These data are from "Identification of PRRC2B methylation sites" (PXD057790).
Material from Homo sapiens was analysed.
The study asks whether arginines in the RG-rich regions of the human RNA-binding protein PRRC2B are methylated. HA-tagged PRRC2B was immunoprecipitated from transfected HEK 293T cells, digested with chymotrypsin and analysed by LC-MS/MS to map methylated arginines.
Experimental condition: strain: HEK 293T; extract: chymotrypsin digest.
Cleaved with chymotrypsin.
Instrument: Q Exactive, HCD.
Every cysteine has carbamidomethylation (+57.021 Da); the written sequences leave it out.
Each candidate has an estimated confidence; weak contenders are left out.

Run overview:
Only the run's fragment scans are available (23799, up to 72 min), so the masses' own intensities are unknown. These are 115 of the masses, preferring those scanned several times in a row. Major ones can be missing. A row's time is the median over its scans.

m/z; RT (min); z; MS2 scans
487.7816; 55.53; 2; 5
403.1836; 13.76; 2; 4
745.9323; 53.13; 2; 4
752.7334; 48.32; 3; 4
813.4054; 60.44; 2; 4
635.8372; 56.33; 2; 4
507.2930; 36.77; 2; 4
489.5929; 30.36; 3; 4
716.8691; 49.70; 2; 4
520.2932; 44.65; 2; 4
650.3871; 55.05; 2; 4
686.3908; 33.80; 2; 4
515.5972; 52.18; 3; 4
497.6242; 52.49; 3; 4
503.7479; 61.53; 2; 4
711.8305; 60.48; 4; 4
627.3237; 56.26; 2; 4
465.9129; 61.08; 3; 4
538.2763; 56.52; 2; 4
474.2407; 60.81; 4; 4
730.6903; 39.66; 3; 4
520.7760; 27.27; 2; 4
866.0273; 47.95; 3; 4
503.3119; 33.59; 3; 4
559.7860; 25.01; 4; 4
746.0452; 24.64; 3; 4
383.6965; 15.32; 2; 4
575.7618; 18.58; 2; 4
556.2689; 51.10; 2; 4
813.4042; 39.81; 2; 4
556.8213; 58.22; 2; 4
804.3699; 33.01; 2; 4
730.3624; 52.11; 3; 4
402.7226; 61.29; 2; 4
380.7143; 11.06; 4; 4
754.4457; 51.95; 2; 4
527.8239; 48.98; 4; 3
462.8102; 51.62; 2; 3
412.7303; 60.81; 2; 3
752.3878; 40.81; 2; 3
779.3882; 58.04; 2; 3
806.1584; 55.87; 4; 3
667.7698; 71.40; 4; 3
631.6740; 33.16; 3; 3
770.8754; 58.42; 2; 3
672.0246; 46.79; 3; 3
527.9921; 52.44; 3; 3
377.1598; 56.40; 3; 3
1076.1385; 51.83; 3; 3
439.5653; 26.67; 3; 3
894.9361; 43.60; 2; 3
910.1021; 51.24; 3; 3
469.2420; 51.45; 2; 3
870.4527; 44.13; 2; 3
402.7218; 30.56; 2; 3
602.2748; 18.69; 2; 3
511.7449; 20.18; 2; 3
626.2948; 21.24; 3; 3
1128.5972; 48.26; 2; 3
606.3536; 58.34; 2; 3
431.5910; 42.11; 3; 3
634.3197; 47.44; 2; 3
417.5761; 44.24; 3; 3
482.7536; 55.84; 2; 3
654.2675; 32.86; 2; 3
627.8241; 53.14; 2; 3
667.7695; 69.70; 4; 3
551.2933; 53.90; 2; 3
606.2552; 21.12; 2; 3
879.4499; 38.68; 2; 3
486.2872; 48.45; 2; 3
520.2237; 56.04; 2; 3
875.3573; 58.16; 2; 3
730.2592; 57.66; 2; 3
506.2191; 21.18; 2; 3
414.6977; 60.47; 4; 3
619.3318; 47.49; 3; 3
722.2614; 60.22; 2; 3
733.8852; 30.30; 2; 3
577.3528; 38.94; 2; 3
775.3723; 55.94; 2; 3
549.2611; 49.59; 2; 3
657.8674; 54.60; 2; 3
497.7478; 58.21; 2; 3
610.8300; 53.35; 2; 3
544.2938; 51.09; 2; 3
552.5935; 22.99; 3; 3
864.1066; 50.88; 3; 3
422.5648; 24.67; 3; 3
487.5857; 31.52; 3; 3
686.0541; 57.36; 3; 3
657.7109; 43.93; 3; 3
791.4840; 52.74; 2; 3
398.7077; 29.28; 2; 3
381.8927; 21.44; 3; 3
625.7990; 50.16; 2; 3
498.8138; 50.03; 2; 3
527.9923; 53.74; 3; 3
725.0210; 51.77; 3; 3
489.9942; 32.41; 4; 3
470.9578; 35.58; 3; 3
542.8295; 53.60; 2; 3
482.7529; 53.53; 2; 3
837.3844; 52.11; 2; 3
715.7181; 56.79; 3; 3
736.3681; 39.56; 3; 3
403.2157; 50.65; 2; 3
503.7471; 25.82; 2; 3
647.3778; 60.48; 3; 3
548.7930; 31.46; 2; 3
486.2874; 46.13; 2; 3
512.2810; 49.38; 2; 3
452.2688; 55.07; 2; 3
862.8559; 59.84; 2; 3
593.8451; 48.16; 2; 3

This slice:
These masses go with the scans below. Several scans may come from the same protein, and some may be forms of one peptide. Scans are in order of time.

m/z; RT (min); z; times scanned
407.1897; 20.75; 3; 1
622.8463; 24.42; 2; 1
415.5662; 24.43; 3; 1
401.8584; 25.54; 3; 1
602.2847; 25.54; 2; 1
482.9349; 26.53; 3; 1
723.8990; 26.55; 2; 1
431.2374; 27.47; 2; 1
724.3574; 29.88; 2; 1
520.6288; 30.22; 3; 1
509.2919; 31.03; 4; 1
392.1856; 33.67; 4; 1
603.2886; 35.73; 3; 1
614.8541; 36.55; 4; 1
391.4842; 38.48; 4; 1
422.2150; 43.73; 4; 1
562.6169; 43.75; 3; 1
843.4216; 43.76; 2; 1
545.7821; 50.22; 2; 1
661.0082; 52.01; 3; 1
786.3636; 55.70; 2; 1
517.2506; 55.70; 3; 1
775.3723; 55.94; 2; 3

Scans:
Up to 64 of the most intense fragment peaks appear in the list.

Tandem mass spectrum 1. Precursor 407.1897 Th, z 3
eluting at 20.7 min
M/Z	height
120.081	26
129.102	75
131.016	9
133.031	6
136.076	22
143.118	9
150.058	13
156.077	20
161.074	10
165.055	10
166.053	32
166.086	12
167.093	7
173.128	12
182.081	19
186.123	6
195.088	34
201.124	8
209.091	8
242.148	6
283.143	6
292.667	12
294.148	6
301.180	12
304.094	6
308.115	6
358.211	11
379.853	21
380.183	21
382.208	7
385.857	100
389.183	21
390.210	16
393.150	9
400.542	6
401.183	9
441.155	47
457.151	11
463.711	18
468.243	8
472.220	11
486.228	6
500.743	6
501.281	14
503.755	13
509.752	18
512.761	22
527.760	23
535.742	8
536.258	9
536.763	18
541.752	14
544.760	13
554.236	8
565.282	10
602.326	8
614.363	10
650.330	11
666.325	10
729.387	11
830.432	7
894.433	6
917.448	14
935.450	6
Top candidate: HGMDLTRDKM[Oxidation] (confidence 99%)
Source protein: Small ribosomal subunit protein eS1 (RPS3A, P61247)
Peak labels: 385.857 p-CH4SO^3; 441.155 b4; 195.088 b2; 166.053 y1; 527.760 b9^2; 509.752 y9-CH4SO^2; 463.711 b8^2; 390.210 y6^2; 541.752 y9^2; 501.281 y4-CH4SO; 358.211 y6-CH4SO^2; 666.325 y5; 565.282 y4; 401.183 p-H2O^3; 554.236 b5; 602.326 y5-CH4SO; 167.093 a2; 830.432 y7-CH4SO; 894.433 y7; 308.115 b3-H2O; 304.094 internal GMD; 294.148 y2; 283.143 y4^2

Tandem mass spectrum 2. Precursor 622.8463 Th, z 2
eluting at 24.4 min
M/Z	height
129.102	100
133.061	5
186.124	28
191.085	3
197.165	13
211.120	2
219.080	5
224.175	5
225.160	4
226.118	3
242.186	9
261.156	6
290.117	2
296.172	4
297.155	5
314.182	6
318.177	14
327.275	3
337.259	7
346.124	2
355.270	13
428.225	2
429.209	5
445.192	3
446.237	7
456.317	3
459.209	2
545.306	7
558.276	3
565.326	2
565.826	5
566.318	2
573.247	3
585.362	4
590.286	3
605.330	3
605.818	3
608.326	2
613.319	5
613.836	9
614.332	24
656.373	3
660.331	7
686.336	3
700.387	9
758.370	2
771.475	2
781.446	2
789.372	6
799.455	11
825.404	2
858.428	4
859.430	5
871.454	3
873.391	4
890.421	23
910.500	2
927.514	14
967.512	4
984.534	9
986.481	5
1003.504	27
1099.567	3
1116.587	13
Top candidate: KLITEDVQGKN (confidence 99%)
Source protein: Small ribosomal subunit protein eS1 (RPS3A, P61247)
Peak labels: 186.124 internal GK; 1003.504 y9; 614.332 p-NH3^2; 890.421 y8; 927.514 b8; 318.177 y3; 355.270 b3; 1116.587 y10; 799.455 b7; 700.387 b6; 984.534 b9; 242.186 b2; 613.836 p-H2O^2; 337.259 b3-H2O; 545.306 y5; 660.331 y6; 446.237 y4; 261.156 y2; 789.372 y7; 314.182 internal QGK; 133.061 y1; 986.481 y9-NH3; 429.209 y4-NH3; 224.175 b2-H2O; 873.391 y8-NH3; 225.160 b2-NH3; 585.362 b5; 967.512 b9-NH3; 445.192 internal TEDV; 327.275 a3; 456.317 b4; 1099.567 y10-NH3; 428.225 y4-H2O; 346.124 internal TED; 781.446 b7-H2O; 459.209 internal ITED

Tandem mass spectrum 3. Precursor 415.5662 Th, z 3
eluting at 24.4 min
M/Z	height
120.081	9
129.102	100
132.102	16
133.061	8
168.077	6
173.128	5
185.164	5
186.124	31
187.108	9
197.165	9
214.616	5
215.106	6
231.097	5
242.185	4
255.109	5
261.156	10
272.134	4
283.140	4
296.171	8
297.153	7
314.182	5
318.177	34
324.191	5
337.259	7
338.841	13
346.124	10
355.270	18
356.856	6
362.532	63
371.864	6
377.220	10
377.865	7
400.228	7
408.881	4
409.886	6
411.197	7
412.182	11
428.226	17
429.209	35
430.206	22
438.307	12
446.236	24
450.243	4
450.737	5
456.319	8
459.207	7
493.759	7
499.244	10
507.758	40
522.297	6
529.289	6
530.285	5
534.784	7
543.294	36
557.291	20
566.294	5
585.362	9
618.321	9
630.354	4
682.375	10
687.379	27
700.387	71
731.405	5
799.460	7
Same neutral mass as scan 2, at another charge and at about the same time. The peaks in common include that scan's b4, b5, b6, b7, y1, y2, y3 and y4.
Top candidate: KLITEDVQGKN (confidence 99%)
Source protein: Small ribosomal subunit protein eS1 (RPS3A, P61247)
Peak labels: 700.387 b6; 429.209 y4-NH3; 318.177 y3; 446.236 y4; 355.270 b3; 428.226 y4-H2O; 438.307 b4-H2O; 346.124 internal TED; 261.156 y2; 682.375 b6-H2O; 585.362 b5; 456.319 b4; 133.061 y1; 337.259 b3-H2O; 459.207 internal ITED; 400.228 b7^2; 799.460 b7; 409.886 p-NH3^3; 215.106 y4-NH3^2; 314.182 internal QGK; 242.185 b2

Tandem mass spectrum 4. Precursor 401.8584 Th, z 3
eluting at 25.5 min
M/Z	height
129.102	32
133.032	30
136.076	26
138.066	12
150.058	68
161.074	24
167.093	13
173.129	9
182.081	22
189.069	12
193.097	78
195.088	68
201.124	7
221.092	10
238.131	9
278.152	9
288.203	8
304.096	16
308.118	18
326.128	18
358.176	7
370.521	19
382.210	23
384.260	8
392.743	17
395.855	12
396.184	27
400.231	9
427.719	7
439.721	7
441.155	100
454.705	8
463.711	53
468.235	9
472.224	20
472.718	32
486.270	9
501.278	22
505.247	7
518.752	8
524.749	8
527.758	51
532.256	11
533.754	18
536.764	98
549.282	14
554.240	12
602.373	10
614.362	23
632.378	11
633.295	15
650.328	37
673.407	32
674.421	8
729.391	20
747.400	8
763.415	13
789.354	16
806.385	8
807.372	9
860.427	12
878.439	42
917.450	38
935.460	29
Relative to scan 1, this peptide measures about 15.99 Da lighter. The peaks in common include that scan's b2, b4, b5, b8^2 and b9^2. Moved by the same mass, divided by the ion's charge: scan 1's y1 to 150.058, y2 to 278.152, y4 to 549.282, y5 to 650.328, y6^2 to 382.210.
Top candidate: HGMDLTRDKM (confidence 99%)
Source protein: Small ribosomal subunit protein eS1 (RPS3A, P61247)
Peak labels: 441.155 b4; 150.058 y1; 195.088 b2; 463.711 b8^2; 527.758 b9^2; 878.439 y7; 650.328 y5; 396.184 p-NH3^3; 161.074 internal GM-CO; 382.210 y6^2; 501.278 internal TRDK; 326.128 b3; 533.754 y9^2; 308.118 b3-H2O; 304.096 internal GMD; 549.282 y4; 167.093 a2; 763.415 y6; 554.240 b5; 395.855 p-H2O^3; 860.427 y7-H2O; 189.069 internal GM; 532.256 y4-NH3; 278.152 y2; 486.270 internal DLTR; 400.231 internal RDK; 454.705 b8-H2O^2; 518.752 b9-H2O^2; 524.749 y9-H2O^2; 439.721 y7^2; 505.247 y8^2

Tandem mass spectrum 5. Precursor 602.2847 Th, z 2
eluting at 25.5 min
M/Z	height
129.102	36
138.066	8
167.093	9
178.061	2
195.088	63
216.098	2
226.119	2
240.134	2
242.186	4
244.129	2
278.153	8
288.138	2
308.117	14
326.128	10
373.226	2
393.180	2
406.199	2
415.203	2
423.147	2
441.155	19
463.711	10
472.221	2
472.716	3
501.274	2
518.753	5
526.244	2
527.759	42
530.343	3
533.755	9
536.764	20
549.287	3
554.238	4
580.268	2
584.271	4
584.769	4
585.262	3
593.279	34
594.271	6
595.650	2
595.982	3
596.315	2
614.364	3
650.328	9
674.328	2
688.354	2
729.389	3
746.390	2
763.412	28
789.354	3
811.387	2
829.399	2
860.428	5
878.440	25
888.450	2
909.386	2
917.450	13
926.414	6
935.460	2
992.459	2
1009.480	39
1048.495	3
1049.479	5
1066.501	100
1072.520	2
The same neutral mass as scan 4, at another charge and at about the same time. Recurring here: that scan's b5, b8^2, b9^2, y2, y5, y6, y7 and y9^2.
Top candidate: HGMDLTRDKM (confidence 99%)
Source protein: Small ribosomal subunit protein eS1 (RPS3A, P61247)
Peak labels: 1066.501 y9; 195.088 b2; 527.759 b9^2; 1009.480 y8; 593.279 p-H2O^2; 763.412 y6; 878.440 y7; 441.155 b4; 308.117 b3-H2O; 326.128 b3; 463.711 b8^2; 533.755 y9^2; 167.093 a2; 650.328 y5; 278.153 y2; 926.414 b8; 1049.479 y9-NH3; 860.428 y7-H2O; 518.753 b9-H2O^2; 554.238 b5; 1048.495 y9-H2O; 393.180 y3; 526.244 a5; 992.459 y8-NH3; 811.387 b7; 244.129 internal DK; 501.274 internal TRDK; 406.199 b7^2; 909.386 b8-NH3; 746.390 y6-NH3; 423.147 b4-H2O

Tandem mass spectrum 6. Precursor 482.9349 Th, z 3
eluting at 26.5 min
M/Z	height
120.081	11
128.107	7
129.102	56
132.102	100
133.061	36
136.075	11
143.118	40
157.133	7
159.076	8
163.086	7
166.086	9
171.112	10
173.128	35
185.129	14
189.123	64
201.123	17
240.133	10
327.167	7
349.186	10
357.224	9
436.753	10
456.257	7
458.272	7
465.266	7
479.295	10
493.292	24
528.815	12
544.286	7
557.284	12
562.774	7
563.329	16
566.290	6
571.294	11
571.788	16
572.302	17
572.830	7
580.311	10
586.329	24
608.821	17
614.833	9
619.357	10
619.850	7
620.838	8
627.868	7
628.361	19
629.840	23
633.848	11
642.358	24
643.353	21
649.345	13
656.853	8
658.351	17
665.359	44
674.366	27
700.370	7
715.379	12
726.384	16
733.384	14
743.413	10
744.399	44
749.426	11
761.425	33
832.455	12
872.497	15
Top candidate: VTRTQGTKIASDGL (confidence 99%)
Source protein: Small ribosomal subunit protein eS1 (RPS3A, P61247)
Peak labels: 132.102 y1; 189.123 y2; 665.359 y13-H2O^2; 744.399 b7; 173.128 a2; 674.366 y13^2; 493.292 b9^2; 586.329 b5; 629.840 b12^2; 643.353 b6; 658.351 b13^2; 201.123 b2; 726.384 b7-H2O; 872.497 b8; 185.129 internal IA; 649.345 b13-H2O^2; 528.815 b10^2; 436.753 b8^2; 171.112 y2-H2O; 614.833 y12-H2O^2; 357.224 b3; 620.838 b12-H2O^2; 159.076 internal GT; 157.133 internal IA-CO; 458.272 b4

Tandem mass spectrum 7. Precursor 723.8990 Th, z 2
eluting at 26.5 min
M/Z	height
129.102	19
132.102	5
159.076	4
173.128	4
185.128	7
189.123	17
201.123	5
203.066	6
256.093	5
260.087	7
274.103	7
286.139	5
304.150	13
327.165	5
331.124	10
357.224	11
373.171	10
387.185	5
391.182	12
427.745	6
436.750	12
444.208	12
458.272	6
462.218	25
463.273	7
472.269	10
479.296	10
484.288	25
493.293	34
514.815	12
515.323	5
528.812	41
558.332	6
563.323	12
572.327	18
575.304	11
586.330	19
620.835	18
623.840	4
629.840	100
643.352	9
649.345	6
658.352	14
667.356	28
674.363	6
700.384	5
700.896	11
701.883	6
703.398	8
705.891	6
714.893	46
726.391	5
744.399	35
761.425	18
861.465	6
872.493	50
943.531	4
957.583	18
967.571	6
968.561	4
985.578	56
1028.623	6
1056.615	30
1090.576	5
The same neutral mass as scan 6, at another charge and at about the same time. The peaks in common include that scan's b8^2, b9^2, b10^2, b12^2, b13^2, y1, y2 and y13^2.
Top candidate: VTRTQGTKIASDGL (confidence 99%)
Source protein: Small ribosomal subunit protein eS1 (RPS3A, P61247)
Peak labels: 629.840 b12^2; 985.578 b9; 872.493 b8; 714.893 p-H2O^2; 528.812 b10^2; 744.399 b7; 493.293 b9^2; 1056.615 b10; 462.218 y5; 484.288 b9-H2O^2; 586.330 b5; 572.327 b11^2; 620.835 b12-H2O^2; 957.583 a9; 189.123 y2; 658.352 b13^2; 304.150 y3; 436.750 b8^2; 391.182 y4; 563.323 b11-H2O^2; 444.208 y5-H2O; 575.304 y6; 357.224 b3; 331.124 internal ASDG; 373.171 y4-H2O; 643.352 b6; 703.398 y7; 260.087 internal SDG; 185.128 internal IA; 274.103 internal ASD; 458.272 b4; 1028.623 a10; 967.571 b9-H2O; 558.332 a5; 674.363 y13^2; 427.745 b8-H2O^2; 861.465 y9; 649.345 b13-H2O^2; 203.066 internal SD; 286.139 y3-H2O; 256.093 internal ASD-H2O; 201.123 b2; 387.185 internal IASD; 132.102 y1; 726.391 b7-H2O; 1090.576 y11; 623.840 y12^2; 159.076 internal GT; 173.128 a2

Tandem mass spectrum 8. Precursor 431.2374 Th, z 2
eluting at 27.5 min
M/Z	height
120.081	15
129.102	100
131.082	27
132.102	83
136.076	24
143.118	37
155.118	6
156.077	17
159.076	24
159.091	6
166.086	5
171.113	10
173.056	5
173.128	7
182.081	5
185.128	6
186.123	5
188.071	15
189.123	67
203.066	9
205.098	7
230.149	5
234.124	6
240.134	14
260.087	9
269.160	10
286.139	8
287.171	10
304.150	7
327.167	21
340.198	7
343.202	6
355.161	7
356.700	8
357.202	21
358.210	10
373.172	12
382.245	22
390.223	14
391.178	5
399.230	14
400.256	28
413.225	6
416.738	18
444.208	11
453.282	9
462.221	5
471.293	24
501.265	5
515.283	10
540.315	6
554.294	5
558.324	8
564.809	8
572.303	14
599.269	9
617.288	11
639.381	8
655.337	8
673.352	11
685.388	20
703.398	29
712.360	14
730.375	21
Relative to scan 6, this peptide measures about 585.32 Da lighter. Recurring here: that scan's y1 and y2. Shifted by that mass: that scan's b7 to 159.076 (b2 here), b8 to 287.171 (b3 here).
Top candidate: GTKIASDGL (confidence 99%)
Source protein: Small ribosomal subunit protein eS1 (RPS3A, P61247)
Peak labels: 132.102 y1; 189.123 y2; 703.398 y7; 400.256 b4; 131.082 a2; 471.293 b5; 159.076 b2; 382.245 b4-H2O; 730.375 b8; 685.388 y7-H2O; 712.360 b8-H2O; 373.172 y4-H2O; 673.352 b7; 444.208 y5-H2O; 269.160 b3-H2O; 287.171 b3; 171.113 y2-H2O; 203.066 internal SD; 260.087 internal SDG; 453.282 b5-H2O; 558.324 b6; 286.139 y3-H2O; 655.337 b7-H2O; 304.150 y3; 185.128 internal IA; 540.315 b6-H2O; 173.056 internal DG; 230.149 internal TK; 391.178 y4; 462.221 y5

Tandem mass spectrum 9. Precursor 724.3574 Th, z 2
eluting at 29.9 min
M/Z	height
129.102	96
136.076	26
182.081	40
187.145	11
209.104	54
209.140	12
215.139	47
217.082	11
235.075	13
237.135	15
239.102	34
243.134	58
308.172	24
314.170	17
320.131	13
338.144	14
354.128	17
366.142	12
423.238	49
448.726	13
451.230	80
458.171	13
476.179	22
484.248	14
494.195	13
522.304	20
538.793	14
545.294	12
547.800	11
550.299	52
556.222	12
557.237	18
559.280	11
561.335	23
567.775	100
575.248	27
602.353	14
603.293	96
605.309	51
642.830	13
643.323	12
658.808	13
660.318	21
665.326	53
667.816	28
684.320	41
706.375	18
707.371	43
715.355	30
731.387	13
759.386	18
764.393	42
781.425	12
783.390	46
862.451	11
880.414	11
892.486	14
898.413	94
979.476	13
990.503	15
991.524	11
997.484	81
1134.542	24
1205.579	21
Top candidate: IEAHVDVKTTDGY (confidence 99%)
Source protein: Small ribosomal subunit protein eS1 (RPS3A, P61247)
Peak labels: 567.775 y10^2; 603.293 y11^2; 898.413 y8; 997.484 y9; 451.230 b4; 243.134 b2; 209.104 internal AH; 665.326 b6; 550.299 b5; 605.309 b11^2; 423.238 a4; 215.139 a2; 783.390 y7; 764.393 b7; 684.320 y6; 182.081 y1; 239.102 y2; 715.355 p-H2O^2; 667.816 y12^2; 136.076 imm. Y; 308.172 internal AHV; 1134.542 y10; 1205.579 y11; 522.304 a5; 314.170 b3; 354.128 y3; 237.135 internal HV; 892.486 b8; 338.144 internal EAH; 538.793 b10-H2O^2; 979.476 y9-H2O; 658.808 y12-H2O^2; 209.140 internal HV-CO; 556.222 y5; 217.082 internal TD; 547.800 b10^2

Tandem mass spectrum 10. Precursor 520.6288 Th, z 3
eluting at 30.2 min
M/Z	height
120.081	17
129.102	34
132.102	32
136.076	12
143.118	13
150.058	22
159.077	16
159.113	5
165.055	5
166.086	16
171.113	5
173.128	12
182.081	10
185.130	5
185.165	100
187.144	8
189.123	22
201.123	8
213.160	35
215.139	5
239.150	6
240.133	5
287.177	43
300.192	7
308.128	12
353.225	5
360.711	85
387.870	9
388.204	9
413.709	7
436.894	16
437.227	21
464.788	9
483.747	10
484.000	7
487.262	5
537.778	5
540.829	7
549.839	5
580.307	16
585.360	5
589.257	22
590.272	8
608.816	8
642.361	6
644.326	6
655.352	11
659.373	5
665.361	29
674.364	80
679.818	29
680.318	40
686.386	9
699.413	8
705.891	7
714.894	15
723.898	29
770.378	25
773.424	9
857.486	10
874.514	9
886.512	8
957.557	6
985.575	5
Relative to scan 7, the neutral mass is about 113.08 Da heavier. The peaks in common include that scan's y1, y2 and y13^2. Shifted by that mass, divided by the ion's charge: that scan's b5 to 699.413 (b6 here), b7 to 857.486 (b8 here), b8 to 985.575 (b9 here), b9^2 to 549.839 (b10^2 here), b10^2 to 585.360 (b11^2 here).
Top candidate: LVTRTQGTKIASDGL (confidence 99%)
Source protein: Small ribosomal subunit protein eS1 (RPS3A, P61247)
Peak labels: 185.165 a2; 674.364 y13^2; 213.160 b2; 132.102 y1; 723.898 y14^2; 665.361 y13-H2O^2; 189.123 y2; 714.894 b14^2; 857.486 b8; 686.386 b13^2; 699.413 b6; 540.829 b10-H2O^2; 705.891 b14-H2O^2; 585.360 b11^2; 487.262 internal TRTQ; 549.839 b10^2; 985.575 b9; 171.113 y2-H2O

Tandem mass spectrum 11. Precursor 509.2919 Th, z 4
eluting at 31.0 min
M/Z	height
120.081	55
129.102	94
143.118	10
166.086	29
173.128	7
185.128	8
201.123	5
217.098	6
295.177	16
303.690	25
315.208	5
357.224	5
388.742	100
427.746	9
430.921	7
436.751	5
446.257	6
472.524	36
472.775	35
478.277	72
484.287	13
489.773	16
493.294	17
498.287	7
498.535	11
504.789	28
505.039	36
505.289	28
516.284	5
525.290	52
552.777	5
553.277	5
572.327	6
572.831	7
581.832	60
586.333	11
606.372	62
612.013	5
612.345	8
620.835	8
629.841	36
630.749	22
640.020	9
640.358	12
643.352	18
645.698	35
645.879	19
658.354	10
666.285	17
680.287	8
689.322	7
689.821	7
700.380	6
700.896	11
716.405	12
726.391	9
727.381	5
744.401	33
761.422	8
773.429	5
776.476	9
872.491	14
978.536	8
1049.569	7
Relative to scan 7, this peptide measures about 587.36 Da heavier. The peaks in common include scan 7's b6, b7, b8, b8^2, b9^2, b11^2, b12^2 and b13^2. Shifted by that mass: scan 7's y2 to 776.476 (y7 here), y4 to 978.536 (y9 here), y5 to 1049.569 (y10 here).
Top candidate: VTRTQGTKIASDGLKGRVF (confidence 99%)
Source protein: Small ribosomal subunit protein eS1 (RPS3A, P61247)
Peak labels: 388.742 y7^2; 478.277 y4; 606.372 y5; 581.832 y11^2; 120.081 imm. F; 525.290 y10^2; 505.039 p-NH3^4; 629.841 b12^2; 645.698 y18^3; 744.401 b7; 166.086 y1; 505.289 p-NH3^4+i; 504.789 p-H2O^4; 303.690 y5^2; 645.879 y12^2; 643.352 b6; 493.294 b9^2; 295.177 y5-NH3^2; 489.773 y9^2; 872.491 b8; 484.287 b9-H2O^2; 716.405 y14-NH3^2; 586.333 b5; 658.354 b13^2; 427.746 b8-H2O^2; 776.476 y7; 726.391 b7-H2O; 612.345 y17^3+i; 620.835 b12-H2O^2; 978.536 y9; 185.128 internal IA; 430.921 y12^3; 572.831 y11-H2O^2; 1049.569 y10; 173.128 a2; 572.327 b11^2; 446.257 y8^2; 201.123 b2; 436.751 b8^2; 516.284 y10-H2O^2; 612.013 y17^3; 357.224 b3

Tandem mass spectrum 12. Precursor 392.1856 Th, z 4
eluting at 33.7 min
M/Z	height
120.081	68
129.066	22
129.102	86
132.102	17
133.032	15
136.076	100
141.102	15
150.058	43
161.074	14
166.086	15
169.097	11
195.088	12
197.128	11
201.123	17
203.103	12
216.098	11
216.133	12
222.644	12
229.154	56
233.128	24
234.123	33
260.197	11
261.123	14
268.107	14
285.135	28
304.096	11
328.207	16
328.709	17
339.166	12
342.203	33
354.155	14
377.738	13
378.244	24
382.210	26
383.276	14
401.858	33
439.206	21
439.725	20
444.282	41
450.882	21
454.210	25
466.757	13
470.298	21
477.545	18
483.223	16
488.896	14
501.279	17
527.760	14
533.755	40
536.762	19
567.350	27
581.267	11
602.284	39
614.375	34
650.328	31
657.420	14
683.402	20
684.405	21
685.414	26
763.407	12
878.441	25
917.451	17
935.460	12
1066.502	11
Compared with scan 5, the neutral mass is about 362.16 Da heavier. Shared peaks include scan 5's y5, y6, y7, y9 and y9^2.
Top candidate: TNFHGMDLTRDKM (confidence 99%)
Source protein: Small ribosomal subunit protein eS1 (RPS3A, P61247)
Peak labels: 120.081 imm. F; 150.058 y1; 533.755 y9^2; 602.284 y10^2; 401.858 y10^3; 650.328 y5; 382.210 y6^2; 878.441 y7; 450.882 y11^3; 439.725 y7^2; 501.279 internal TRDK; 261.123 y2-NH3; 488.896 y12^3; 763.407 y6; 216.098 b2; 304.096 internal GMD; 1066.502 y9

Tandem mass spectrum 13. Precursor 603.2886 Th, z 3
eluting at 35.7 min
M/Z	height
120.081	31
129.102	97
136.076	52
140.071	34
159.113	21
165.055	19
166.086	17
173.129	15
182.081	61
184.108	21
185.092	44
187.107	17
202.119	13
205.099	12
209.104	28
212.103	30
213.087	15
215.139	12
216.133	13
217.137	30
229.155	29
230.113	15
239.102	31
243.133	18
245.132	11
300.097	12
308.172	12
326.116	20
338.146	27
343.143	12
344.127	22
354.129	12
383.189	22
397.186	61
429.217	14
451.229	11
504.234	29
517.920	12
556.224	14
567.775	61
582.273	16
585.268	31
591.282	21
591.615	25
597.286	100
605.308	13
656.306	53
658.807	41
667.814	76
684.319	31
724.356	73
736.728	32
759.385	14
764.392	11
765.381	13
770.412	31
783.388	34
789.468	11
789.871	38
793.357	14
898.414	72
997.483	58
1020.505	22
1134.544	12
Against scan 9, this peptide measures about 360.14 Da heavier. Recurring here: that scan's y5, y6, y7, y8, y9, y10, y10^2 and y12^2.
Top candidate: QTMIEAHVDVKTTDGY (confidence 99%)
Source protein: Small ribosomal subunit protein eS1 (RPS3A, P61247)
Peak labels: 597.286 p-H2O^3; 667.814 y12^2; 724.356 y13^2; 898.414 y8; 397.186 b7-H2O^2; 567.775 y10^2; 182.081 y1; 997.483 y9; 656.306 b6-H2O; 136.076 imm. Y; 658.807 y12-H2O^2; 789.871 y14^2; 783.388 y7; 585.268 b5-H2O; 684.319 y6; 239.102 y2; 212.103 b2-H2O; 217.137 internal MI-CO; 504.234 b9-H2O^2; 209.104 internal AH; 338.146 internal EAH; 344.127 b3-NH3; 383.189 y7-H2O^2; 243.133 internal IE; 213.087 b2-NH3; 230.113 b2; 556.224 y5; 765.381 y7-H2O; 202.119 a2; 354.129 y3; 215.139 internal IE-CO; 1134.544 y10; 343.143 b3-H2O; 308.172 internal AHV; 451.229 internal IEAH; 245.132 internal MI

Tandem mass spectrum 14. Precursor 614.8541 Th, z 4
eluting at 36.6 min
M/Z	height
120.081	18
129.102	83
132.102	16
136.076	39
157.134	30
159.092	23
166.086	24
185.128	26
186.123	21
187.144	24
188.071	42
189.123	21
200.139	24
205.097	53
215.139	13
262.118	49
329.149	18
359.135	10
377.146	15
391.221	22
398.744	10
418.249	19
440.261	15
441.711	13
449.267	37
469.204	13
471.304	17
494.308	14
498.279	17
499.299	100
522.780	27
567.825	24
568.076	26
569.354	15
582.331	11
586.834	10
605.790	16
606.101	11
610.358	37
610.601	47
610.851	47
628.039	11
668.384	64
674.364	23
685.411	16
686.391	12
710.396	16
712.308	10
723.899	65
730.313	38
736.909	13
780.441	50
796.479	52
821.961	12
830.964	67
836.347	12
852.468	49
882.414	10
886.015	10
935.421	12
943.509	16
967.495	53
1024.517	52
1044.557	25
Against scan 10, this peptide measures about 896.52 Da heavier. The peaks in common include scan 10's y1, y2, y13^2 and y14^2.
Top candidate: NIRNIGKTLVTRTQGTKIASDGL (confidence 90%)
Source protein: Small ribosomal subunit protein eS1 (RPS3A, P61247)
Peak labels: 830.964 y16^2; 723.899 y14^2; 668.384 b6; 796.479 b7; 780.441 y15^2; 610.851 p-NH3^4+i; 610.601 p-NH3^4; 449.267 b8^2; 200.139 a2; 674.364 y13^2; 189.123 y2; 498.279 b4; 132.102 y1; 440.261 b8-H2O^2; 821.961 y16-H2O^2; 628.039 b17^3; 886.015 y17-H2O^2; 398.744 b7^2

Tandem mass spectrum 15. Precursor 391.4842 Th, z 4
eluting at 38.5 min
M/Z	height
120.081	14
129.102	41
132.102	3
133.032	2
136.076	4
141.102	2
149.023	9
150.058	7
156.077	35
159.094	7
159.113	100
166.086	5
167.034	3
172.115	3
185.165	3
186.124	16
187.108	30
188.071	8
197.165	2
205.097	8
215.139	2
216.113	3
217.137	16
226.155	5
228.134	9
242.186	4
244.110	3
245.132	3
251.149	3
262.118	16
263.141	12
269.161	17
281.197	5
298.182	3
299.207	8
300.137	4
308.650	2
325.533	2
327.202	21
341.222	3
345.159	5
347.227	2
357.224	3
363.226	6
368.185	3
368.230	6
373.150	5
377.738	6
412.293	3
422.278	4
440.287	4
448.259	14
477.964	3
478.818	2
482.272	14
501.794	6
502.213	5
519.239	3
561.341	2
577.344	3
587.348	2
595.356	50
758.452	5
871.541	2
Top candidate: KLSTTDRVVKAVPF picked at isotope +2 (confidence 80%)
Peak labels: 120.081 imm. F; 263.141 y2; 166.086 y1; 242.186 b2; 561.341 y5

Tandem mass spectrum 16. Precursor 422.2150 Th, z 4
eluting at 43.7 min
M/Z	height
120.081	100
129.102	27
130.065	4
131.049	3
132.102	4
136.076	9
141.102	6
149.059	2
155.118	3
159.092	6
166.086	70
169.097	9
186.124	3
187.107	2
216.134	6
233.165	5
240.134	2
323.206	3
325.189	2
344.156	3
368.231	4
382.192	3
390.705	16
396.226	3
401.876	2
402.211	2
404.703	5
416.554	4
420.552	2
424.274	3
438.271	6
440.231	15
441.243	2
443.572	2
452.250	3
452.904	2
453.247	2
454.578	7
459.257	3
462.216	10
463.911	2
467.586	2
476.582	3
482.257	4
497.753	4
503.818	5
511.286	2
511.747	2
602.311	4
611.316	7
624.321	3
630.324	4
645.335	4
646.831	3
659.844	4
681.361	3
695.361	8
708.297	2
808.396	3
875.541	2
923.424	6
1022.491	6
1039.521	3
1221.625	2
Top candidate: SKKDWYDVKAPAMF (confidence 99%)
Source protein: Small ribosomal subunit protein eS1 (RPS3A, P61247)
Peak labels: 120.081 imm. F; 166.086 y1; 440.231 b11^3; 462.216 b7^2; 136.076 imm. Y; 169.097 internal AP; 695.361 b12^2; 611.316 b10^2; 923.424 b7; 1022.491 b8; 141.102 internal AP-CO; 216.134 b2; 159.092 imm. W; 404.703 b6^2; 659.844 b11^2; 645.335 b5; 602.311 b10-H2O^2; 368.231 internal KAPA; 808.396 b6; 459.257 b4; 463.911 b12^3; 511.747 b8^2; 240.134 internal APA; 1221.625 b10; 441.243 b4-H2O

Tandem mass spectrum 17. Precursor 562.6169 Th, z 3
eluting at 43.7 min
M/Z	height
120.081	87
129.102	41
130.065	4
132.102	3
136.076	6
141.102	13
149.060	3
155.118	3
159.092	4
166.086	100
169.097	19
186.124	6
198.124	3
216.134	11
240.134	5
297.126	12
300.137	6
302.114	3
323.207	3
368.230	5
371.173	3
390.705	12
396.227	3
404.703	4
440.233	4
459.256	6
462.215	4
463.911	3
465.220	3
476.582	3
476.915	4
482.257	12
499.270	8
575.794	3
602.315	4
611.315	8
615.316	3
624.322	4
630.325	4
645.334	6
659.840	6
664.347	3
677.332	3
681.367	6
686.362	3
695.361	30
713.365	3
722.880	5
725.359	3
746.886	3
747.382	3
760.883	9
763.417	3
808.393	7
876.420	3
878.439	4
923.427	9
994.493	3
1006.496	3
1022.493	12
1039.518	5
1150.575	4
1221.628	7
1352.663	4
The same neutral mass as scan 16, at another charge and at about the same time. The peaks in common include that scan's b7, b7^2, b8, b10, b10^2, b11^2, b12^2 and y1.
Top candidate: SKKDWYDVKAPAMF (confidence 99%)
Source protein: Small ribosomal subunit protein eS1 (RPS3A, P61247)
Peak labels: 166.086 y1; 120.081 imm. F; 695.361 b12^2; 169.097 internal AP; 141.102 internal AP-CO; 1022.493 b8; 297.126 y2; 216.134 b2; 923.427 b7; 760.883 b13^2; 611.315 b10^2; 808.393 b6; 1221.628 b10; 136.076 imm. Y; 645.334 b5; 300.137 internal PAM; 459.256 b4; 659.840 b11^2; 240.134 internal APA; 368.230 internal KAPA; 404.703 b6^2; 462.215 b7^2; 878.439 y8; 602.315 b10-H2O^2; 159.092 imm. W; 371.173 internal APAM; 465.220 y4; 664.347 y6; 686.362 b12-H2O^2; 763.417 y7; 994.493 a8; 302.114 internal DW; 198.124 b2-H2O; 575.794 b9^2

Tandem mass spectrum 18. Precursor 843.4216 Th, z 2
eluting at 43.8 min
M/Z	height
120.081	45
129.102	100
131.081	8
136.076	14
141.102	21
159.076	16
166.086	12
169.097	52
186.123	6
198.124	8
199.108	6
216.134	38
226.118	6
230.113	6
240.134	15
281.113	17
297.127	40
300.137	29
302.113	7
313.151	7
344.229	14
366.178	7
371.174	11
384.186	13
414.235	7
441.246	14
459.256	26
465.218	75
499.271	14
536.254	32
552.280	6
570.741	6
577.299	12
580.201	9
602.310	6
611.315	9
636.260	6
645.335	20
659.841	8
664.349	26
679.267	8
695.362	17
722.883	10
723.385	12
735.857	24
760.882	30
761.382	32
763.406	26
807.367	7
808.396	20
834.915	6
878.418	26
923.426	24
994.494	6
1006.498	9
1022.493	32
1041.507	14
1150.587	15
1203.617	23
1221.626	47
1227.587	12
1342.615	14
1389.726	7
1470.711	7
The same neutral mass as scan 17, at another charge and at about the same time. Shared peaks include scan 17's b10^2, b11^2, b12^2, b13^2, y1, y2, y4 and y6.
Top candidate: SKKDWYDVKAPAMF (confidence 99%)
Source protein: Small ribosomal subunit protein eS1 (RPS3A, P61247)
Peak labels: 465.218 y4; 169.097 internal AP; 1221.626 b10; 120.081 imm. F; 297.127 y2; 216.134 b2; 761.382 b13^2+i; 536.254 y5; 1022.493 b8; 760.882 b13^2; 300.137 internal PAM; 459.256 b4; 664.349 y6; 923.426 b7; 735.857 y12^2; 1203.617 b10-H2O; 141.102 internal AP-CO; 808.396 b6; 645.335 b5; 695.362 b12^2; 1150.587 b9; 240.134 internal APA; 1041.507 y9; 344.229 b3; 136.076 imm. Y; 1342.615 y11; 441.246 b4-H2O; 166.086 y1; 1227.587 y10; 371.174 internal APAM; 580.201 internal DWYD; 611.315 b10^2; 198.124 b2-H2O; 659.841 b11^2; 414.235 internal DVKA; 1470.711 y12; 1389.726 b12; 302.113 internal DW; 834.915 p-NH3^2; 602.310 b10-H2O^2; 994.494 a8; 199.108 b2-NH3

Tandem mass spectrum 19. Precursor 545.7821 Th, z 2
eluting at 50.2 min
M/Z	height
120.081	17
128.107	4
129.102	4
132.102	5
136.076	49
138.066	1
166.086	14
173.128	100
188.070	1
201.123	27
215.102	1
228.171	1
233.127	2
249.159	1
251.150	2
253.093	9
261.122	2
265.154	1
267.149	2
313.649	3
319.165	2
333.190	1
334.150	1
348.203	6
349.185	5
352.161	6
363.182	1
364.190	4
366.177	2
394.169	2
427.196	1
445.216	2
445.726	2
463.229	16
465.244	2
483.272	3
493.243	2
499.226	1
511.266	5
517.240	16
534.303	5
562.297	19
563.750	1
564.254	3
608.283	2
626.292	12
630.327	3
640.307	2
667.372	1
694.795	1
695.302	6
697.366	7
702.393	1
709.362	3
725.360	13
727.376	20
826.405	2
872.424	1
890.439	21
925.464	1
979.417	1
Top candidate: SIYPLHDVF (confidence 99%)
Source protein: Small ribosomal subunit protein eS1 (RPS3A, P61247)
Peak labels: 173.128 a2; 136.076 imm. Y; 201.123 b2; 890.439 y7; 727.376 y6; 562.297 internal PLHDV; 120.081 imm. F; 463.229 internal PLHD; 517.240 y4; 166.086 y1; 253.093 internal HD; 348.203 internal PLH; 352.161 internal HDV; 511.266 internal YPLH; 364.190 b3; 709.362 y6-H2O; 630.327 y5; 826.405 b7; 366.177 internal LHD; 261.122 internal YP; 251.150 internal LH; 445.726 y7^2; 233.127 internal YP-CO; 465.244 internal LHDV; 499.226 y4-H2O; 872.424 y7-H2O; 215.102 internal DV; 265.154 y2

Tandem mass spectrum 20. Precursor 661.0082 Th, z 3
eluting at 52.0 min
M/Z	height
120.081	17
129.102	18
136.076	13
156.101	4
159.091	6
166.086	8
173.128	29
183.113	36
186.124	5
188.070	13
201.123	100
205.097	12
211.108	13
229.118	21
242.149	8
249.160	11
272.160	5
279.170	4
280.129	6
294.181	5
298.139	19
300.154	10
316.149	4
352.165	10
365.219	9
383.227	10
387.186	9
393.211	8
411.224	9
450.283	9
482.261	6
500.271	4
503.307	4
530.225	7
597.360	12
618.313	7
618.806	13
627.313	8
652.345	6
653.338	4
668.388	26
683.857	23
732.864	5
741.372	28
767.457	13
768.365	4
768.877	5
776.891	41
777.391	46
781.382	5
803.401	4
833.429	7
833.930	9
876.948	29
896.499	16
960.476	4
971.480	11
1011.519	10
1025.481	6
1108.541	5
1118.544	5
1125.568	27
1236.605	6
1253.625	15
Top candidate: EVSLADLQNDEVAFRKF (confidence 99%)
Source protein: Small ribosomal subunit protein eS1 (RPS3A, P61247)
Peak labels: 201.123 a2; 777.391 y13^2+i; 776.891 y13^2; 876.948 y15^2; 741.372 y12^2; 1125.568 y9; 668.388 y5; 683.857 y11^2; 229.118 b2; 298.139 b3-H2O; 120.081 imm. F; 896.499 y7; 1253.625 y10; 211.108 b2-H2O; 767.457 y6; 618.806 y10-NH3^2; 1011.519 y8; 300.154 internal LAD; 387.186 internal SLAD; 411.224 b4-H2O; 833.930 y14^2+i; 450.283 y3; 627.313 y10^2; 242.149 internal LQ; 166.086 y1; 833.429 y14^2; 618.313 y10-H2O^2; 482.261 b5-H2O; 1236.605 y10-NH3; 732.864 y12-NH3^2; 1108.541 y9-NH3; 294.181 y2; 272.160 internal SLA; 503.307 internal AFRK; 500.271 b5; 316.149 b3

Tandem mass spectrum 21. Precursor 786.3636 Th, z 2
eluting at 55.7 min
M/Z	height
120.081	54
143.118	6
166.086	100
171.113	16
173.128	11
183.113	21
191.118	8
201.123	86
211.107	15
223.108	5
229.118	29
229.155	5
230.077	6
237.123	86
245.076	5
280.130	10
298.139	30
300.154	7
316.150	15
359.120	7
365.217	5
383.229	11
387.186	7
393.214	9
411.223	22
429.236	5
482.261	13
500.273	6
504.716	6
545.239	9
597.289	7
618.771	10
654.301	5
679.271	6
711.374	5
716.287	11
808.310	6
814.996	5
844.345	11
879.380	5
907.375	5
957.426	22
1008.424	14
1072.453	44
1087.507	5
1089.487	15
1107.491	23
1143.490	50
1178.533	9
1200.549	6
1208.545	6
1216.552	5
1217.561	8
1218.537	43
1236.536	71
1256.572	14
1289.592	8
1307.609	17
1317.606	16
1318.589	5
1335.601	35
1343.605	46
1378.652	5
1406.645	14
Compared with scan 20, the neutral mass is about 409.29 Da lighter. Shared peaks include scan 20's b2, b3, b5 and y1. Shifted by that mass: scan 20's y9 to 716.287 (y6 here), y10 to 844.345 (y7 here).
Top candidate: EVSLADLQNDEVAF, carrying a sodium ion in place of a proton (+21.982 Da) at an undetermined site (confidence 90%)
Source protein: Small ribosomal subunit protein eS1 (RPS3A, P61247)
Peak labels: 166.086 y1; 201.123 a2; 237.123 y2; 1236.536 b11; 120.081 imm. F; 1143.490 y10; 1343.605 y12; 1072.453 y9; 1335.601 b12; 298.139 b3-H2O; 229.118 b2; 1107.491 b10; 957.426 y8; 411.223 b4-H2O; 1307.609 a12; 171.113 internal VA; 1089.487 b10-H2O; 211.107 b2-H2O; 316.150 b3; 1256.572 y11; 1406.645 b13; 482.261 b5-H2O; 716.287 y6; 844.345 y7; 300.154 internal LAD; 597.289 b6-H2O; 387.186 internal SLAD; 500.273 b5; 1208.545 a11; 143.118 internal VA-CO; 429.236 b4; 1378.652 a13

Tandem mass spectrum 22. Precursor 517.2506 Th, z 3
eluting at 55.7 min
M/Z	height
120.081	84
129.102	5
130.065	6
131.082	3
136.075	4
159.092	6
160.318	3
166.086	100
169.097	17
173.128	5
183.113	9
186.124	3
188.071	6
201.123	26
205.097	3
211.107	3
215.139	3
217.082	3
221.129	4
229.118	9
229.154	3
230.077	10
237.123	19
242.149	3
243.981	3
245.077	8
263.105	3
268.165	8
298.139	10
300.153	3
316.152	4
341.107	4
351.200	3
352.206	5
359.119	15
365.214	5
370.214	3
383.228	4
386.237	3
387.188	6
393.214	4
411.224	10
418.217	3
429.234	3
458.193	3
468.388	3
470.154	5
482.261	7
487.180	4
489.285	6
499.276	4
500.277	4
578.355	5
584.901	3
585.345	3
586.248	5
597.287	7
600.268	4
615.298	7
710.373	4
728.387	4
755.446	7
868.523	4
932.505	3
Against scan 21, this peptide measures about 21.98 Da lighter. Recurring here: that scan's b2, b3, b4, b5, y1 and y2.
Top candidate: EVSLADLQNDEVAF (confidence 99%)
Source protein: Small ribosomal subunit protein eS1 (RPS3A, P61247)
Peak labels: 166.086 y1; 120.081 imm. F; 201.123 a2; 237.123 y2; 359.119 internal NDE; 298.139 b3-H2O; 230.077 internal ND; 411.224 b4-H2O; 229.118 b2; 245.077 internal DE; 482.261 b5-H2O; 597.287 b6-H2O; 615.298 b6; 387.188 internal SLAD; 487.180 internal QNDE; 710.373 b7-H2O; 728.387 b7; 500.277 b5; 316.152 b3; 341.107 internal NDE-H2O; 242.149 internal LQ; 217.082 internal DE-CO; 211.107 b2-H2O; 300.153 internal LAD; 429.234 b4

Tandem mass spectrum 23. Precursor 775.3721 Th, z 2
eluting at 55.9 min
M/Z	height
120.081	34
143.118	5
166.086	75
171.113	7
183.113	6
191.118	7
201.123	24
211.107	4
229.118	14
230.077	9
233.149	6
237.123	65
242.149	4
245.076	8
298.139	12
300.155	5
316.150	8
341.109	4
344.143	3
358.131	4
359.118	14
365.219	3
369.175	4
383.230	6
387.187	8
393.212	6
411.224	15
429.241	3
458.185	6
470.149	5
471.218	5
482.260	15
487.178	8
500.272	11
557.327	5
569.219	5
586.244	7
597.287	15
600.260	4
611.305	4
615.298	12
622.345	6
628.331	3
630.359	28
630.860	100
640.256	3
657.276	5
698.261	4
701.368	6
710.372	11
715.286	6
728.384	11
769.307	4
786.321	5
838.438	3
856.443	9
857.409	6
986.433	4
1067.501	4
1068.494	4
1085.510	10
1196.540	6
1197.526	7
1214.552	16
The same neutral mass as scan 22, at another charge and at about the same time. The peaks in common include that scan's b2, b3, b5, b6, b7, y1 and y2.
Top candidate: EVSLADLQNDEVAF (confidence 99%)
Source protein: Small ribosomal subunit protein eS1 (RPS3A, P61247)
Peak labels: 166.086 y1; 237.123 y2; 120.081 imm. F; 201.123 a2; 1214.552 b11; 597.287 b6-H2O; 482.260 b5-H2O; 411.224 b4-H2O; 229.118 b2; 359.118 internal NDE; 298.139 b3-H2O; 615.298 b6; 728.384 b7; 710.372 b7-H2O; 500.272 b5; 1085.510 b10; 230.077 internal ND; 856.443 b8; 487.178 internal QNDE; 245.076 internal DE; 316.150 b3; 387.187 internal SLAD; 171.113 internal VA; 1197.526 b11-NH3; 1196.540 b11-H2O; 458.185 internal NDEV; 471.218 internal DLQN; 300.155 internal LAD; 143.118 internal VA-CO; 211.107 b2-H2O; 341.109 internal NDE-H2O; 1067.501 b10-H2O; 242.149 internal LQ; 344.143 internal DEV

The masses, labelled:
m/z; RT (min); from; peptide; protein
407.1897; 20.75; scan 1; HGMDLTRDKM[Oxidation]; RPS3A
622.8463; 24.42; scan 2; KLITEDVQGKN; RPS3A
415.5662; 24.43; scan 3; KLITEDVQGKN; RPS3A
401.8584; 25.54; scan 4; HGMDLTRDKM; RPS3A
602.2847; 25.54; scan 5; HGMDLTRDKM; RPS3A
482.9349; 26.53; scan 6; VTRTQGTKIASDGL; RPS3A
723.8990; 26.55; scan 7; VTRTQGTKIASDGL; RPS3A
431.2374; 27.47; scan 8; GTKIASDGL; RPS3A
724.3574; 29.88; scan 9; IEAHVDVKTTDGY; RPS3A
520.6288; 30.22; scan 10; LVTRTQGTKIASDGL; RPS3A
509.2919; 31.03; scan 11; VTRTQGTKIASDGLKGRVF; RPS3A
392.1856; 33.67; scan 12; TNFHGMDLTRDKM; RPS3A
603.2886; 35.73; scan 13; QTMIEAHVDVKTTDGY; RPS3A
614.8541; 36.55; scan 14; NIRNIGKTLVTRTQGTKIASDGL; RPS3A
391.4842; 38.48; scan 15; KLSTTDRVVKAVPF picked at isotope +2 (uncertain); -
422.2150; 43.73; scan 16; SKKDWYDVKAPAMF; RPS3A
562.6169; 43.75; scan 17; SKKDWYDVKAPAMF; RPS3A
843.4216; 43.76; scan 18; SKKDWYDVKAPAMF; RPS3A
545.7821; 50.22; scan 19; SIYPLHDVF; RPS3A
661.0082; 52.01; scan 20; EVSLADLQNDEVAFRKF; RPS3A
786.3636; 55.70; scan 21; EVSLADLQNDEVAF, carrying a sodium ion in place of a proton (+21.982 Da) at an undetermined site; RPS3A
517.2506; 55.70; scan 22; EVSLADLQNDEVAF; RPS3A
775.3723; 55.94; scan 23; EVSLADLQNDEVAF; RPS3A

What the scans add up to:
- Scans 1, 2, 3, 4, 5, 6, 7, 8, 9, 10, 11, 12, 13, 14, 16, 17, 18, 19, 20, 21, 22 and 23: 14 peptides of Small ribosomal subunit protein eS1 (RPS3A, P61247). These scans cover residues 26-95, 98-110, 118-133 and 203-211 of its 264 residues.